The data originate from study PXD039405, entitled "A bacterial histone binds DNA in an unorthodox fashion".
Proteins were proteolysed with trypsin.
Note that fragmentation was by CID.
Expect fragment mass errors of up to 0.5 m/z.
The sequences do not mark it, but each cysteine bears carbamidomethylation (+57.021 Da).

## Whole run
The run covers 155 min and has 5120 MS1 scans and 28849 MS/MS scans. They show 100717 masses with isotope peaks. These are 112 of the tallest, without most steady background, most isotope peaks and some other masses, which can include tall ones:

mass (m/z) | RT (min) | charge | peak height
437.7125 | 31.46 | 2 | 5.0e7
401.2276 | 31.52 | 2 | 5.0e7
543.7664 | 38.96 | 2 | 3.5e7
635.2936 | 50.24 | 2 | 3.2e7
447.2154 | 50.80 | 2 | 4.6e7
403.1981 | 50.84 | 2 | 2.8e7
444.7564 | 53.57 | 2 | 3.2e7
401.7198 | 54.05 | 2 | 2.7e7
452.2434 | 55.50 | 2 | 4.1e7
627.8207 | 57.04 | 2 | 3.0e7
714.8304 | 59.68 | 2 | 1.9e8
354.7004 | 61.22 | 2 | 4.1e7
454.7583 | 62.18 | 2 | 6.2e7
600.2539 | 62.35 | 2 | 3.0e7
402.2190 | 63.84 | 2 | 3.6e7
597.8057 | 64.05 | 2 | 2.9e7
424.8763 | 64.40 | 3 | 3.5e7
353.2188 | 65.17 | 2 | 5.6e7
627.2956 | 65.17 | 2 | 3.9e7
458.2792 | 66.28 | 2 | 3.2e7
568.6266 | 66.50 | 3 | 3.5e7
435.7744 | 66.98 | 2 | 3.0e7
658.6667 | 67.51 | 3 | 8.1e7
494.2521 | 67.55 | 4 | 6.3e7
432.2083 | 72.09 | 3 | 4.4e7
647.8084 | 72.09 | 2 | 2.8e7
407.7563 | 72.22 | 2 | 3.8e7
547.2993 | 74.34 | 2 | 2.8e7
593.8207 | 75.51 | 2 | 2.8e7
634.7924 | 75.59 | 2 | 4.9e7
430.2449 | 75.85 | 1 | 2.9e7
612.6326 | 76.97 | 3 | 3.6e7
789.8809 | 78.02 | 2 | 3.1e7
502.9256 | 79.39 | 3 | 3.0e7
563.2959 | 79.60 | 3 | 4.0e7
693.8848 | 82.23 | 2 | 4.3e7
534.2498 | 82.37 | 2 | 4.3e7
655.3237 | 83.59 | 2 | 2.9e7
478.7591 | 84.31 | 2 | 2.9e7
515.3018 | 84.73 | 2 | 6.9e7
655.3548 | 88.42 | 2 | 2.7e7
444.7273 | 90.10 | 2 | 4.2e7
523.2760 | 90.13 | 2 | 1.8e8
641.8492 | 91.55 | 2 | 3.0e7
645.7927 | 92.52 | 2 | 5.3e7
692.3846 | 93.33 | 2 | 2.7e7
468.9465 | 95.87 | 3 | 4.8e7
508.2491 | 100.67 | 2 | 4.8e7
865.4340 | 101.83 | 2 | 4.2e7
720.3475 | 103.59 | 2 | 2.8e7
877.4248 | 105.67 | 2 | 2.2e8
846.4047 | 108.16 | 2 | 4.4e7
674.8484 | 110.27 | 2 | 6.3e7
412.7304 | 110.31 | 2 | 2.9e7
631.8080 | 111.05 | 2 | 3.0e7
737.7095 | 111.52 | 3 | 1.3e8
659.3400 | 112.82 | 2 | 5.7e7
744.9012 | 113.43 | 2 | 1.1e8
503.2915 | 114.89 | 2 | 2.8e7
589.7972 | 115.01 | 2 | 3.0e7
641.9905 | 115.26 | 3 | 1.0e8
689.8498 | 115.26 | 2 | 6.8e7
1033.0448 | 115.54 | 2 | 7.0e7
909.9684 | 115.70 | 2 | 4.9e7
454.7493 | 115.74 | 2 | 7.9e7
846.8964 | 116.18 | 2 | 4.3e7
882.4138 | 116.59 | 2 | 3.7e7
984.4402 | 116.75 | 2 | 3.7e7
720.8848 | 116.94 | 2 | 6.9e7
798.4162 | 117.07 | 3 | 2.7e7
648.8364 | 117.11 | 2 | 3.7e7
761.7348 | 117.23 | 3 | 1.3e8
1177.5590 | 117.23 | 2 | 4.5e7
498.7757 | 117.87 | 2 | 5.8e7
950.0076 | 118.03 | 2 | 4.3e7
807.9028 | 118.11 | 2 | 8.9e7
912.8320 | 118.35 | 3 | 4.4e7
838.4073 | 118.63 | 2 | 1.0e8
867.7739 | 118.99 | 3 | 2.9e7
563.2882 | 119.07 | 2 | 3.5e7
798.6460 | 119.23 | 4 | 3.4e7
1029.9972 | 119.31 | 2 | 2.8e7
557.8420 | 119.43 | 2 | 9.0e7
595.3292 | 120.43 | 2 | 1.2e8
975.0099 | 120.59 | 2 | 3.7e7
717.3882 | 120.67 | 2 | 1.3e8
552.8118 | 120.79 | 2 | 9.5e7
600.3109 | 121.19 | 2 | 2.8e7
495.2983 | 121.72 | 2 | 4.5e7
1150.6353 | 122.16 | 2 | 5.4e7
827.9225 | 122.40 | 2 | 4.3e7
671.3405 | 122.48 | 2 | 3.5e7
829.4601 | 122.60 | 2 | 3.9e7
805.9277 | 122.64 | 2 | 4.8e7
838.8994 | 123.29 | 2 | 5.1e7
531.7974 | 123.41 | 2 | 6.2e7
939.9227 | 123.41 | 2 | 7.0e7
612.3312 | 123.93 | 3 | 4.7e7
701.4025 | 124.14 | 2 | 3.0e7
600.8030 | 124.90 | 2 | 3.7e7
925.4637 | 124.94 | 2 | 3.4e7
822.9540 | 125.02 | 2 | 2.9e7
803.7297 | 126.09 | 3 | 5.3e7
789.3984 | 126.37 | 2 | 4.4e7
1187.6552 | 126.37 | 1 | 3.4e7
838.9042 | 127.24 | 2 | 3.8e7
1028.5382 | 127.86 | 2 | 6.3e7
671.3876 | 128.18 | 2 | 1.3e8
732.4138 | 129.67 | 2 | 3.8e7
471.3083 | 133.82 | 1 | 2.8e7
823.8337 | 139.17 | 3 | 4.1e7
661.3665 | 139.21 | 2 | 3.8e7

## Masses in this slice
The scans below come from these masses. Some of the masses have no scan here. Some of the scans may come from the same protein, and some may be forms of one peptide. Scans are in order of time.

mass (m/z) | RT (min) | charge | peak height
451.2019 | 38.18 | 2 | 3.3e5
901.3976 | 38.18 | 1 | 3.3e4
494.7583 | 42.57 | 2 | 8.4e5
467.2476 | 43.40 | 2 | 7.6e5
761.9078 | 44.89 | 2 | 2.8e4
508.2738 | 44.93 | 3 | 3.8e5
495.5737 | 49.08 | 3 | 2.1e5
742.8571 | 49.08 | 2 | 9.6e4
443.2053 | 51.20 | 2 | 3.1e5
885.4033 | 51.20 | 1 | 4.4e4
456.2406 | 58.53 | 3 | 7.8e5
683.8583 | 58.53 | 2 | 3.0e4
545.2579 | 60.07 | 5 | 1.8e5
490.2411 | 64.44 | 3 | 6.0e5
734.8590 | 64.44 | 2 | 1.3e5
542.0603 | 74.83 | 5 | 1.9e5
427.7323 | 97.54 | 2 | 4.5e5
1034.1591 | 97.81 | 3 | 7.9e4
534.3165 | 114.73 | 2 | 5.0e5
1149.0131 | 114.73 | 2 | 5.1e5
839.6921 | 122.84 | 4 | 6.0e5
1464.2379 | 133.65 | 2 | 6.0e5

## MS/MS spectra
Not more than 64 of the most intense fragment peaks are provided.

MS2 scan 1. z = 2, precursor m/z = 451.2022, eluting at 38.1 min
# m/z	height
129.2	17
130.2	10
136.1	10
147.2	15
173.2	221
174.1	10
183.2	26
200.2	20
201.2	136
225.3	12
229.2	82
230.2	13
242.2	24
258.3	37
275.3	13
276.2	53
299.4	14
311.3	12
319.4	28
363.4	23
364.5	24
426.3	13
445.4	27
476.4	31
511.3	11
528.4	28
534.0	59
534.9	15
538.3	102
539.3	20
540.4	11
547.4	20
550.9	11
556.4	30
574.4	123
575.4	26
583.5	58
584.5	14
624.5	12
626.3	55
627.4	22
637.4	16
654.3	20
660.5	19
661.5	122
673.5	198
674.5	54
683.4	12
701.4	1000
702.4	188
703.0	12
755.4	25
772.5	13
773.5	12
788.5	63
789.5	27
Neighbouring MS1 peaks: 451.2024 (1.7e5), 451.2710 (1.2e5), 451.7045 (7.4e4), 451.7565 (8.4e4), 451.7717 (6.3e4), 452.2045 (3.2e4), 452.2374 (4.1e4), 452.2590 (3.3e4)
Rank 1: SLYM(+15.99)DEK 99%
Ion assignments:
276.2: y2 +EK
538.3: y4 +M(+15.99)D
701.4: y5 +Y
201.2: b2 +SL
626.3: b5 +YM(+15.99)D
755.4: b6 +E
258.3: y2-H2O
183.2: b2-H2O
173.2: a2
539.3: y4 M+1
627.4: b5 M+1
702.4: y5 M+1

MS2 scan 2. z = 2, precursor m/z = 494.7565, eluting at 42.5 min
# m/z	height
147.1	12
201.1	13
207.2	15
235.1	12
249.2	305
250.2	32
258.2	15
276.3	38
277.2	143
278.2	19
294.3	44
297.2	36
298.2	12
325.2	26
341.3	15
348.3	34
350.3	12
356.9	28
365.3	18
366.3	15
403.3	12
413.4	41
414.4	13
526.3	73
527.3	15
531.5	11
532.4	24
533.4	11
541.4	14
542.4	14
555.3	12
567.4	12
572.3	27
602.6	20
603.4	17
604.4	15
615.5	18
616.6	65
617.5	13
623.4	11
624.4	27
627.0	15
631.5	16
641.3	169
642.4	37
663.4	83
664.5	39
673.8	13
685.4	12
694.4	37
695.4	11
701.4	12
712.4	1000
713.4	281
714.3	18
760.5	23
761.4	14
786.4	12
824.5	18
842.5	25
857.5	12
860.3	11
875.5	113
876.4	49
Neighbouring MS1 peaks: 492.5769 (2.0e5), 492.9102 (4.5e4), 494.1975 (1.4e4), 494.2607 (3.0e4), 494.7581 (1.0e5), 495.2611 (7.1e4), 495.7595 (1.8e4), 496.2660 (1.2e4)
Rank 1: LYADLHEK 99%
Ion assignments:
276.3: y2 +EK
413.4: y3 +H
526.3: y4 +L
641.3: y5 +D
712.4: y6 +A
356.9: y6²⁺
875.5: y7 +Y
277.2: b2 +LY
348.3: b3 +A
842.5: b7
624.4: y5-NH3
694.4: y6-H2O
249.2: a2
414.4: y3 M+1
527.3: y4 M+1
642.4: y5 M+1
876.4: y7 M+1

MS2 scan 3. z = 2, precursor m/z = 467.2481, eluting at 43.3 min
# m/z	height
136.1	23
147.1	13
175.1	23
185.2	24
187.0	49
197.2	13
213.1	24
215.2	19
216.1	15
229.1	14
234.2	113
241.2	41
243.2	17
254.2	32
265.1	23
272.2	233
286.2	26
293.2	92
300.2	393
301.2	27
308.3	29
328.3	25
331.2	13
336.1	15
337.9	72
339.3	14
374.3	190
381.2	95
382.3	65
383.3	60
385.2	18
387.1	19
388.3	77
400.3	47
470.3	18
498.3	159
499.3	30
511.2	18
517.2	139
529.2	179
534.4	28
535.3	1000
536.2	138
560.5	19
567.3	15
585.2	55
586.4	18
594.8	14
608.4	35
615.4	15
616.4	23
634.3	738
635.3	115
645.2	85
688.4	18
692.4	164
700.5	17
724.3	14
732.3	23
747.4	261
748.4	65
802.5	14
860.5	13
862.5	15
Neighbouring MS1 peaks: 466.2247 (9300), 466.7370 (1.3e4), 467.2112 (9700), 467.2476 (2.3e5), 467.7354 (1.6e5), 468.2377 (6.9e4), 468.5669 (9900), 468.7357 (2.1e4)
Rank 1: ADIVVSDSK 99%
Ion assignments:
234.2: y2 +SK
535.3: y5 +VSD
634.3: y6 +V
747.4: y7 +I
374.3: y7²⁺
187.0: b2 +AD
300.2: b3 +I
498.3: b5 +VV
585.2: b6 +S
517.2: y5-H2O
616.4: y6-H2O
381.2: b4-H2O
272.2: a3
499.3: b5 M+1
536.2: y5 M+1
586.4: b6 M+1
635.3: y6 M+1
748.4: y7 M+1

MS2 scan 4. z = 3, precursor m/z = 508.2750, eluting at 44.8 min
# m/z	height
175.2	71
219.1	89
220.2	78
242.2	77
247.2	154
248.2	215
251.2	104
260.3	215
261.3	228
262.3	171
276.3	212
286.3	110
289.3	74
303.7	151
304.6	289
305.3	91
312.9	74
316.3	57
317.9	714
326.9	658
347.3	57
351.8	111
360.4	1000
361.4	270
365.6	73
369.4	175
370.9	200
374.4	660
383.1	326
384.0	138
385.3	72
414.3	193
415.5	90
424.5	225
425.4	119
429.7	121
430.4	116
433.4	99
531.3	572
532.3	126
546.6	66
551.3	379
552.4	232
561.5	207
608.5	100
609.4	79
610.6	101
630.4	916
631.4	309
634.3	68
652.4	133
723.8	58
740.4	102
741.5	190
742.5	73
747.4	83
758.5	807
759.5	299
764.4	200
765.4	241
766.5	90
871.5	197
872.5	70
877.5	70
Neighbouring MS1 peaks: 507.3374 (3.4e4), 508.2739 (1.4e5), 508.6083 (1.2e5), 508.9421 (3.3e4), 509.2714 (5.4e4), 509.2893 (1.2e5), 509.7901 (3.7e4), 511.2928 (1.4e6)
Rank 1: REQHTLQVELNR 99%
Ion assignments:
175.2: y1 +R
289.3: y2 +N
531.3: y4 +EL
630.4: y5 +V
758.5: y6 +Q
871.5: y7 +L
286.3: b2 +RE
414.3: b3 +Q
551.3: b4 +H
276.3: b4²⁺
652.4: b5 +T
326.9: b5²⁺
765.4: b6 +L
383.1: b6²⁺
561.5: b9²⁺ +QVE
385.3: y3-NH3
741.5: y6-NH3
634.3: b5-H2O
747.4: b6-H2O
374.4: b6-H2O²⁺
370.9: y6-H2O²⁺ or y9³⁺
532.3: y4 M+1
631.4: y5 M+1
742.5: y6-NH3 M+1
759.5: y6 M+1
766.5: b6 M+1
872.5: y7 M+1

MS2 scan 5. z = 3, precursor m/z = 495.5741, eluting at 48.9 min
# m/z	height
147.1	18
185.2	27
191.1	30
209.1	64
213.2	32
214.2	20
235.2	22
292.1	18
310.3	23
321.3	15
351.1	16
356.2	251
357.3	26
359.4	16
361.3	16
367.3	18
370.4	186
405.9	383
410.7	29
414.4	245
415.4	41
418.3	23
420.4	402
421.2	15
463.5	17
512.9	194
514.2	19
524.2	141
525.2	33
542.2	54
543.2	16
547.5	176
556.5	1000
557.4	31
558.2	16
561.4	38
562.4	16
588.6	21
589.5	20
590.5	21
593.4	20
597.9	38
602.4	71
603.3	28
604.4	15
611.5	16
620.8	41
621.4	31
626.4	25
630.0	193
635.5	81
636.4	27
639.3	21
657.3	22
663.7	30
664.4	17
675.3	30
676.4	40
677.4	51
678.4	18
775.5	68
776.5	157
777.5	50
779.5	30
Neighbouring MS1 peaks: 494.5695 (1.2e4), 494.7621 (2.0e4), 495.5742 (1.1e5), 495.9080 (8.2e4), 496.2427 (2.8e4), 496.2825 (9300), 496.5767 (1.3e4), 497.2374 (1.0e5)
Rank 1: EPM(+15.99)SVDAHNELVK 99%
Ion assignments:
602.4: y5
370.4: y6²⁺ +H
405.9: y7²⁺ +A
512.9: y9²⁺ +VD
556.5: y10²⁺ +S
630.0: y11²⁺ +M(+15.99)
420.4: y11³⁺
675.3: b6
547.5: y10-H2O²⁺
414.4: y11-H2O³⁺
209.1: b2-H2O
356.2: b3-H2O
657.3: b6-H2O
357.3: b3-H2O M+1
603.3: y5 M+1

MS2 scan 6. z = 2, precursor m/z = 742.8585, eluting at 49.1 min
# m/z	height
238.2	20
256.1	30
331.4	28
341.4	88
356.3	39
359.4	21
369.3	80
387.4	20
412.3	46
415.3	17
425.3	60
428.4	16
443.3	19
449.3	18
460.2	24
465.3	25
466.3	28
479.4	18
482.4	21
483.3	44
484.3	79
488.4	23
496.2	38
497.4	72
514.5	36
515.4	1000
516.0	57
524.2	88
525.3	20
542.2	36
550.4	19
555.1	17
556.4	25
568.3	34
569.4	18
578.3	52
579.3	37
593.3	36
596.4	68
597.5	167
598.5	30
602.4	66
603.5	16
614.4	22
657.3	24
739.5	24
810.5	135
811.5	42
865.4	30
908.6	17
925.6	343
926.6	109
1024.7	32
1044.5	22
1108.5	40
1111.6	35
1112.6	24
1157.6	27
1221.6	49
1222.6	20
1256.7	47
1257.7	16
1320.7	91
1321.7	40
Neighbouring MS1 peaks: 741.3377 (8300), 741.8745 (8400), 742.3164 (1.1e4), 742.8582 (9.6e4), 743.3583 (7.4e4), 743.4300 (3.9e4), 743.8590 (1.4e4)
Rank 1: EPM(+15.99)SVDAHNELVK 99%
Ion assignments:
359.4: y3 +LVK
488.4: y4 +E
602.4: y5 +N
739.5: y6 +H
810.5: y7 +A
925.6: y8 +D
1024.7: y9 +V
1111.6: y10 +S
556.4: y10²⁺
341.4: y3-H2O
356.3: b3-H2O
443.3: b4-H2O
542.2: b5-H2O
657.3: b6-H2O
865.4: b8-H2O
1108.5: b10-H2O
1221.6: b11-H2O
1320.7: b12-H2O
603.5: y5 M+1
811.5: y7 M+1
926.6: y8 M+1
1112.6: y10 M+1

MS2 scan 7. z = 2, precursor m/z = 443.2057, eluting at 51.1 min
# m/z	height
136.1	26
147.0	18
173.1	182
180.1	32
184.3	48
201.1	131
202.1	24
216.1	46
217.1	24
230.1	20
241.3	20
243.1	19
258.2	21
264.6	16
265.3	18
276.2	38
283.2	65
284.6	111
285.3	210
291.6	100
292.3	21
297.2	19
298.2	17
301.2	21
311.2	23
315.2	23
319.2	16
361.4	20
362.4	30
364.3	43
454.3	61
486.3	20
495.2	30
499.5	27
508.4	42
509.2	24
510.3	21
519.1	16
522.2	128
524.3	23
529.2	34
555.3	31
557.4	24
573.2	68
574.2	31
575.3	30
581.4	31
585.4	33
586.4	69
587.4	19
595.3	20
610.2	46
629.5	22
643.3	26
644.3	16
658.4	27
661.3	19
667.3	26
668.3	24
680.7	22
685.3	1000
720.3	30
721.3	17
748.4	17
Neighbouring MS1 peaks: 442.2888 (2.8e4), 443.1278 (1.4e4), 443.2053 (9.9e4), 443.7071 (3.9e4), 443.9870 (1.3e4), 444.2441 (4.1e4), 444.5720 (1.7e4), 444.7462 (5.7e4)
Compared with scan 1, the neutral mass is about 15.99 Da lighter. The peaks in common include scan 1's b2 and y2. Moved by the same mass: that scan's b5 to 610.2, y4 to 522.2, y5 to 685.3.
Rank 1: SLYMDEK 99%
Ion assignments:
276.2: y2 +EK
522.2: y4 +MD
685.3: y5 +Y
201.1: b2 +SL
364.3: b3 +Y
495.2: b4 +M
610.2: b5 +D
258.2: y2-H2O
667.3: y5-H2O
173.1: a2
136.1: imm. Y

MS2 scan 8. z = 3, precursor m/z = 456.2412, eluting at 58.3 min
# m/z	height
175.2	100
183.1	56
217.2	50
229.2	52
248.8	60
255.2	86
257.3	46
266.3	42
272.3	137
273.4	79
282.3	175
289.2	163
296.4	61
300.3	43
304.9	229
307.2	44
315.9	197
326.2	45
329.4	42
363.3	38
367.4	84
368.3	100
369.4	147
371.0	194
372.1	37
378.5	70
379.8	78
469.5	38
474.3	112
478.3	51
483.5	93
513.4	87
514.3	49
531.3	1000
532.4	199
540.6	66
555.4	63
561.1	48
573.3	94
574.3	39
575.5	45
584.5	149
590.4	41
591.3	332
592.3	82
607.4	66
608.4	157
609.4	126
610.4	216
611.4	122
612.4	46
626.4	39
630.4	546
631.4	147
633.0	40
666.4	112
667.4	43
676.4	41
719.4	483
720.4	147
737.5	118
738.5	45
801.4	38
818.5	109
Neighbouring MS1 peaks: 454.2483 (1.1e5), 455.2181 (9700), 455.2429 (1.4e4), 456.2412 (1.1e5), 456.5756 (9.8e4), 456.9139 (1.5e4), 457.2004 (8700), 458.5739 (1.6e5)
Relative to scan 4, this peptide measures about 156.10 Da lighter. Shared peaks include scan 4's y1, y2, y4 and y5. Moved by the same mass, divided by the ion's charge: scan 4's b9²⁺ to 483.5 (b8²⁺ here).
Rank 1: EQHTLQVELNR 99%
Ion assignments:
175.2: y1 +R
289.2: y2 +N
531.3: y4 +EL
630.4: y5 +V
315.9: y5²⁺
379.8: y6²⁺ +Q
555.4: y9²⁺ +HTL
737.5: b6
369.4: b6²⁺
483.5: b8²⁺ +VE
513.4: y4-H2O
610.4: y10-H2O²⁺
591.3: b5-H2O
719.4: b6-H2O
818.5: b7-H2O
474.3: b8-H2O²⁺
371.0: y6-H2O²⁺ or y9³⁺
532.4: y4 M+1
592.3: b5-H2O M+1
631.4: y5 M+1
720.4: b6-H2O M+1
738.5: b6 M+1

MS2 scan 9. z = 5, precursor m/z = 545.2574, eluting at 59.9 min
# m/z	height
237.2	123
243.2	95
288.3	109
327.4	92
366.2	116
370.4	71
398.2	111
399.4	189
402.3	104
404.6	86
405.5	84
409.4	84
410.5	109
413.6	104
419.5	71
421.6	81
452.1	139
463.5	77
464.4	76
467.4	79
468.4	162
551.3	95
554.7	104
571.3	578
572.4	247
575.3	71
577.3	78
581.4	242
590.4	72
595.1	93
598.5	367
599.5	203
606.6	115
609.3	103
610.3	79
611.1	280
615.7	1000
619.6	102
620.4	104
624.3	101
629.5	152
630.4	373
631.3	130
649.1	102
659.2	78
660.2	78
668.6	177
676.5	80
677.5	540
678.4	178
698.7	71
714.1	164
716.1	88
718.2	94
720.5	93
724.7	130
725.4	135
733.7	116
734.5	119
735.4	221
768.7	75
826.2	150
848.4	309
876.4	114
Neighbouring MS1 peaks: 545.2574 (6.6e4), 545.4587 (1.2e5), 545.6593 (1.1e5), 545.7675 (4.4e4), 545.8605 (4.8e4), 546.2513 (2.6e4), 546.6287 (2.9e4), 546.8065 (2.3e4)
Rank 1: TYHIDAHSM(+15.99)PSLGTSEHRDPGELR 99%
Ion assignments:
288.3: y2 +LR
571.3: y5 +PGE
598.5: y10²⁺
649.1: y11²⁺ +T
677.5: y12²⁺ +G
826.2: y15²⁺ +PSL
402.3: b3 +TYH
630.4: b5 +ID
463.5: b8²⁺ +AHS
714.1: b13²⁺
237.2: a2
572.4: y5 M+1
631.3: b5 M+1

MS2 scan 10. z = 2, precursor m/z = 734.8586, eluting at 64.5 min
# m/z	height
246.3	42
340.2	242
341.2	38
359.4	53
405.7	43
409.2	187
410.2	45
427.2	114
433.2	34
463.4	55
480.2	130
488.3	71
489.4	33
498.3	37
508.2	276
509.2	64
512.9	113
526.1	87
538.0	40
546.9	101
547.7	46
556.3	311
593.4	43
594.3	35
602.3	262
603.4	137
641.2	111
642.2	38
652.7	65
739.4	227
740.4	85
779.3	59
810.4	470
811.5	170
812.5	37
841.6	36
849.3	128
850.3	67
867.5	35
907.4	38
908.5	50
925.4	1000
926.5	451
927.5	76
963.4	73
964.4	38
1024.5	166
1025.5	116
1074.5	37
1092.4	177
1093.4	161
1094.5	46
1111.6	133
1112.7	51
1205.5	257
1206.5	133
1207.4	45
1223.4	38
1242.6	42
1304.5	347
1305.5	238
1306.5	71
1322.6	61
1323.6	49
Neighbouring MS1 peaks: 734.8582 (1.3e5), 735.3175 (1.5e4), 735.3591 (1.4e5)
Compared with scan 5, this peptide measures about 16.00 Da lighter. Shared peaks include scan 5's y5, y7²⁺, y9²⁺ and y10²⁺.
Rank 1: EPMSVDAHNELVK 99%
Ion assignments:
359.4: y3 +LVK
488.3: y4 +E
602.3: y5 +N
739.4: y6 +H
810.4: y7 +A
405.7: y7²⁺
925.4: y8 +D
463.4: y8²⁺
1024.5: y9 +V
512.9: y9²⁺
1111.6: y10 +S
556.3: y10²⁺
1242.6: y11 +M
867.5: b8
1223.4: b11 +NEL
1322.6: b12 +V
907.4: y8-H2O
908.5: y8-NH3
340.2: b3-H2O
427.2: b4-H2O
641.2: b6-H2O
849.3: b8-H2O
963.4: b9-H2O
1092.4: b10-H2O
1205.5: b11-H2O
1304.5: b12-H2O
603.4: y5 M+1
740.4: y6 M+1
811.5: y7 M+1
850.3: b8-H2O M+1
926.5: y8 M+1
1025.5: y9 M+1
1112.7: y10 M+1
1323.6: b12 M+1

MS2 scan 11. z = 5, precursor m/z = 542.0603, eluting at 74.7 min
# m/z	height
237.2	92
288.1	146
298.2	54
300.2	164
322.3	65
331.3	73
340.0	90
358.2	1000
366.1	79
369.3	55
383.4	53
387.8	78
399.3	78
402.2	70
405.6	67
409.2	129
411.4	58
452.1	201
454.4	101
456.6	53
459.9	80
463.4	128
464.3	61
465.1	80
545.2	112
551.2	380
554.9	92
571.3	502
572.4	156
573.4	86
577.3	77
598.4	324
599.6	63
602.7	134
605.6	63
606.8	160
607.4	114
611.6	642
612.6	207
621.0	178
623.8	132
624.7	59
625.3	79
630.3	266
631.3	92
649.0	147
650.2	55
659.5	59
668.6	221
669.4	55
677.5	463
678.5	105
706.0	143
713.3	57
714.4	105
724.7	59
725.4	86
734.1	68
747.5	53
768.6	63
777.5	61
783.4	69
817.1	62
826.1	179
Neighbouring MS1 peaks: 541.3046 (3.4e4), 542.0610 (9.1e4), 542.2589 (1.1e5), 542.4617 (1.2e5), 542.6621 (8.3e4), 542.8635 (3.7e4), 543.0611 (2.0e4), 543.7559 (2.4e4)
Compared with scan 9, this peptide measures about 15.99 Da lighter. The peaks in common include that scan's b3, b5, b8²⁺, y2, y5, y10²⁺, y11²⁺ and y15²⁺. Shifted by that mass, divided by the ion's charge: that scan's b13²⁺ to 706.0.
Rank 1: TYHIDAHSMPSLGTSEHRDPGELR 99%
Ion assignments:
288.1: y2 +LR
571.3: y5 +PGE
554.9: y9²⁺
598.4: y10²⁺ +S
649.0: y11²⁺ +T
777.5: y14²⁺ +SLG
826.1: y15²⁺ +P
551.2: y15³⁺
623.8: y17³⁺ +SM
402.2: b3 +TYH
630.3: b5 +ID
463.4: b8²⁺ +AHS
621.0: b11²⁺ +MPS
706.0: b13²⁺ +LG
237.2: a2
452.1: y12³⁺ or b12³⁺
677.5: y12²⁺ or b12²⁺
572.4: y5 M+1
631.3: b5 M+1

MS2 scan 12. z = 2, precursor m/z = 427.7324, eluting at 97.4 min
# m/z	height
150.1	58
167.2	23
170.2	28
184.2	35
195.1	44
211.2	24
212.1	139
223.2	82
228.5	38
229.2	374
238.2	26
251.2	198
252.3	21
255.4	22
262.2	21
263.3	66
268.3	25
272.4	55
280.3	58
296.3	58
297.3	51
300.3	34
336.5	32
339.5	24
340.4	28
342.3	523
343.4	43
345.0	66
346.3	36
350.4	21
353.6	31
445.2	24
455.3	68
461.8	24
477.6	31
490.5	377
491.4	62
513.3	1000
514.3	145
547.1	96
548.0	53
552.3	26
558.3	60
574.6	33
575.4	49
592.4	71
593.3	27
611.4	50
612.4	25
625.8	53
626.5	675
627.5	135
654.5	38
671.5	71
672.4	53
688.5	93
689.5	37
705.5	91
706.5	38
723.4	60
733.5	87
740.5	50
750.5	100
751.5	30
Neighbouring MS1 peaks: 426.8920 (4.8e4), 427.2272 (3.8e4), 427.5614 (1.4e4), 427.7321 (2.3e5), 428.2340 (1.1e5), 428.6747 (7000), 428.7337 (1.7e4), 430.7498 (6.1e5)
Rank 1: NNLLHIM 99%
Ion assignments:
150.1: y1 +M
263.3: y2 +I
513.3: y4 +LH
626.5: y5 +L
740.5: y6 +N
229.2: b2 +NN
342.3: b3 +L
455.3: b4 +L
592.4: b5 +H
705.5: b6 +I
211.2: b2-H2O
212.1: b2-NH3
575.4: b5-NH3
688.5: b6-NH3
514.3: y4 M+1
593.3: b5 M+1
627.5: y5 M+1
689.5: b6-NH3 M+1
706.5: b6 M+1

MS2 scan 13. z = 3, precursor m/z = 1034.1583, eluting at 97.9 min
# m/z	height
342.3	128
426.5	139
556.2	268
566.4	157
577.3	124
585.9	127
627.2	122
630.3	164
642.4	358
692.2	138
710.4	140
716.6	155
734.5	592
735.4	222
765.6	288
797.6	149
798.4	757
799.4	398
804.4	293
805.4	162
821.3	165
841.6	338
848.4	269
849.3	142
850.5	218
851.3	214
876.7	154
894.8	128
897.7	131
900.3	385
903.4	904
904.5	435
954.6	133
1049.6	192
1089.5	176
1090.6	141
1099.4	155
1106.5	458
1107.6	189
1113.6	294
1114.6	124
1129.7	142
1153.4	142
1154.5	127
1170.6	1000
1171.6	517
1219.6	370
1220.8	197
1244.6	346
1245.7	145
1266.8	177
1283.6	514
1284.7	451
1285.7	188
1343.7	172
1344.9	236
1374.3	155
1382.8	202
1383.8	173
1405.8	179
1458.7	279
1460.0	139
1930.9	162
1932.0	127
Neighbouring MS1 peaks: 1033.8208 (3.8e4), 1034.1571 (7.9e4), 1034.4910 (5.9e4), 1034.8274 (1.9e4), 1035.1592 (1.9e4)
Rank 1: YAADLNRVPEDVDATSVIGNSNPAGM(+15.99)HNR as its M+1 isotope 90%
Ion assignments:
630.3: y5
798.4: y7 +PA
1113.6: y10 +NSN
1170.6: y11 +G
585.9: y11²⁺
1283.6: y12 +I
642.4: y12²⁺
1382.8: y13 +V
692.2: y13²⁺
821.3: y16²⁺ +ATS
1099.4: y21²⁺
804.4: b7
903.4: b8 +V
1129.7: b10 +PE
1244.6: b11 +D
1343.7: b12 +V
1458.7: b13 +D
765.6: b14²⁺ +A
1153.4: y11-NH3
1460.0: y28-H2O²⁺
799.4: y7 M+1
805.4: b7 M+1
904.5: b8 M+1
1114.6: y10 M+1
1154.5: y11-NH3 M+1
1171.6: y11 M+1
1245.7: b11 M+1
1284.7: y12 M+1
1383.8: y13 M+1

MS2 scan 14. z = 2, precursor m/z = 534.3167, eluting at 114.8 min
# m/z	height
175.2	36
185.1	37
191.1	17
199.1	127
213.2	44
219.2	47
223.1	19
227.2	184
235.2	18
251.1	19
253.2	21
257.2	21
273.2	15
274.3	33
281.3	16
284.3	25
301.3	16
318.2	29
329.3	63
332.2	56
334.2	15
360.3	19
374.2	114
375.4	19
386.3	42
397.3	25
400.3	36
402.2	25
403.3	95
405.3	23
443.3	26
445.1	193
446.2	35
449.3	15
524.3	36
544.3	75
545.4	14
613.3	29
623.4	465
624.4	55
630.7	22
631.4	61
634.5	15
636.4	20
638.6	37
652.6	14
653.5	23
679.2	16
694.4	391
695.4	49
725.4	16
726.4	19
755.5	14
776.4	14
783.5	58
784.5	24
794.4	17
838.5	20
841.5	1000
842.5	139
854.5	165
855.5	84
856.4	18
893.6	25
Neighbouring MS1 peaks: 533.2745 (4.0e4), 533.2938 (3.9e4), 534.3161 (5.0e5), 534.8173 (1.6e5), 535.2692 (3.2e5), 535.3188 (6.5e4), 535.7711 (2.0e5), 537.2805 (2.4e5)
Rank 1: LLFAVSYVR 99%
Ion assignments:
175.2: y1 +R
274.3: y2 +V
524.3: y4 +SY
623.4: y5 +V
694.4: y6 +A
841.5: y7 +F
227.2: b2 +LL
374.2: b3 +F
445.1: b4 +A
544.3: b5 +V
631.4: b6 +S
893.6: b8 +YV
257.2: y2-NH3
613.3: b6-H2O
199.1: a2
375.4: b3 M+1
446.2: b4 M+1
545.4: b5 M+1
624.4: y5 M+1
695.4: y6 M+1
842.5: y7 M+1

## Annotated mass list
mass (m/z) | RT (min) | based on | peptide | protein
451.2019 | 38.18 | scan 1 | SLYM(+15.99)DEK | Putative formiminoglutamase (Q6MMM4)
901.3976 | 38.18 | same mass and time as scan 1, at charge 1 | SLYM(+15.99)DEK | Putative formiminoglutamase (Q6MMM4)
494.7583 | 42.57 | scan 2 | LYADLHEK | Putative formiminoglutamase (Q6MMM4)
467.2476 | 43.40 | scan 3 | ADIVVSDSK | Putative formiminoglutamase (Q6MMM4)
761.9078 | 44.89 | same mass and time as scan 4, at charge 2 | REQHTLQVELNR | Putative formiminoglutamase (Q6MMM4)
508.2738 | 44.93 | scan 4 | REQHTLQVELNR | Putative formiminoglutamase (Q6MMM4)
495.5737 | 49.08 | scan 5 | EPM(+15.99)SVDAHNELVK | Putative formiminoglutamase (Q6MMM4)
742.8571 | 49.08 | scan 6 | EPM(+15.99)SVDAHNELVK | Putative formiminoglutamase (Q6MMM4)
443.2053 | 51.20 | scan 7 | SLYMDEK | Putative formiminoglutamase (Q6MMM4)
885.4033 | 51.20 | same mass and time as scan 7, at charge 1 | SLYMDEK | Putative formiminoglutamase (Q6MMM4)
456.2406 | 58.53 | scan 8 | EQHTLQVELNR | Putative formiminoglutamase (Q6MMM4)
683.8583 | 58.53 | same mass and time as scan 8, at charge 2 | EQHTLQVELNR | Putative formiminoglutamase (Q6MMM4)
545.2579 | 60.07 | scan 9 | TYHIDAHSM(+15.99)PSLGTSEHRDPGELR | Putative formiminoglutamase (Q6MMM4)
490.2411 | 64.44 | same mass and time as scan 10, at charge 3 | EPMSVDAHNELVK | Putative formiminoglutamase (Q6MMM4)
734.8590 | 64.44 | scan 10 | EPMSVDAHNELVK | Putative formiminoglutamase (Q6MMM4)
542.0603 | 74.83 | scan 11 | TYHIDAHSMPSLGTSEHRDPGELR | Putative formiminoglutamase (Q6MMM4)
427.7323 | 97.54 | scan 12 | NNLLHIM | Putative formiminoglutamase (Q6MMM4)
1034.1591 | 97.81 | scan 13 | YAADLNRVPEDVDATSVIGNSNPAGM(+15.99)HNR as its M+1 isotope | Putative formiminoglutamase (Q6MMM4)
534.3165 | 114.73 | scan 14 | LLFAVSYVR | Putative formiminoglutamase (Q6MMM4)
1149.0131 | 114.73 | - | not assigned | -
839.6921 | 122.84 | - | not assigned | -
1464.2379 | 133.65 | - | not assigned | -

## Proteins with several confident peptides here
- Scans 1, 2, 3, 4, 5, 6, 7, 8, 9, 10, 11, 12, 13 and 14: 10 peptides of Putative formiminoglutamase (Bd1603, Q6MMM4). These scans cover residues 80-108, 124-136, 149-156, 161-193, 236-254 and 270-285 of its 285 residues.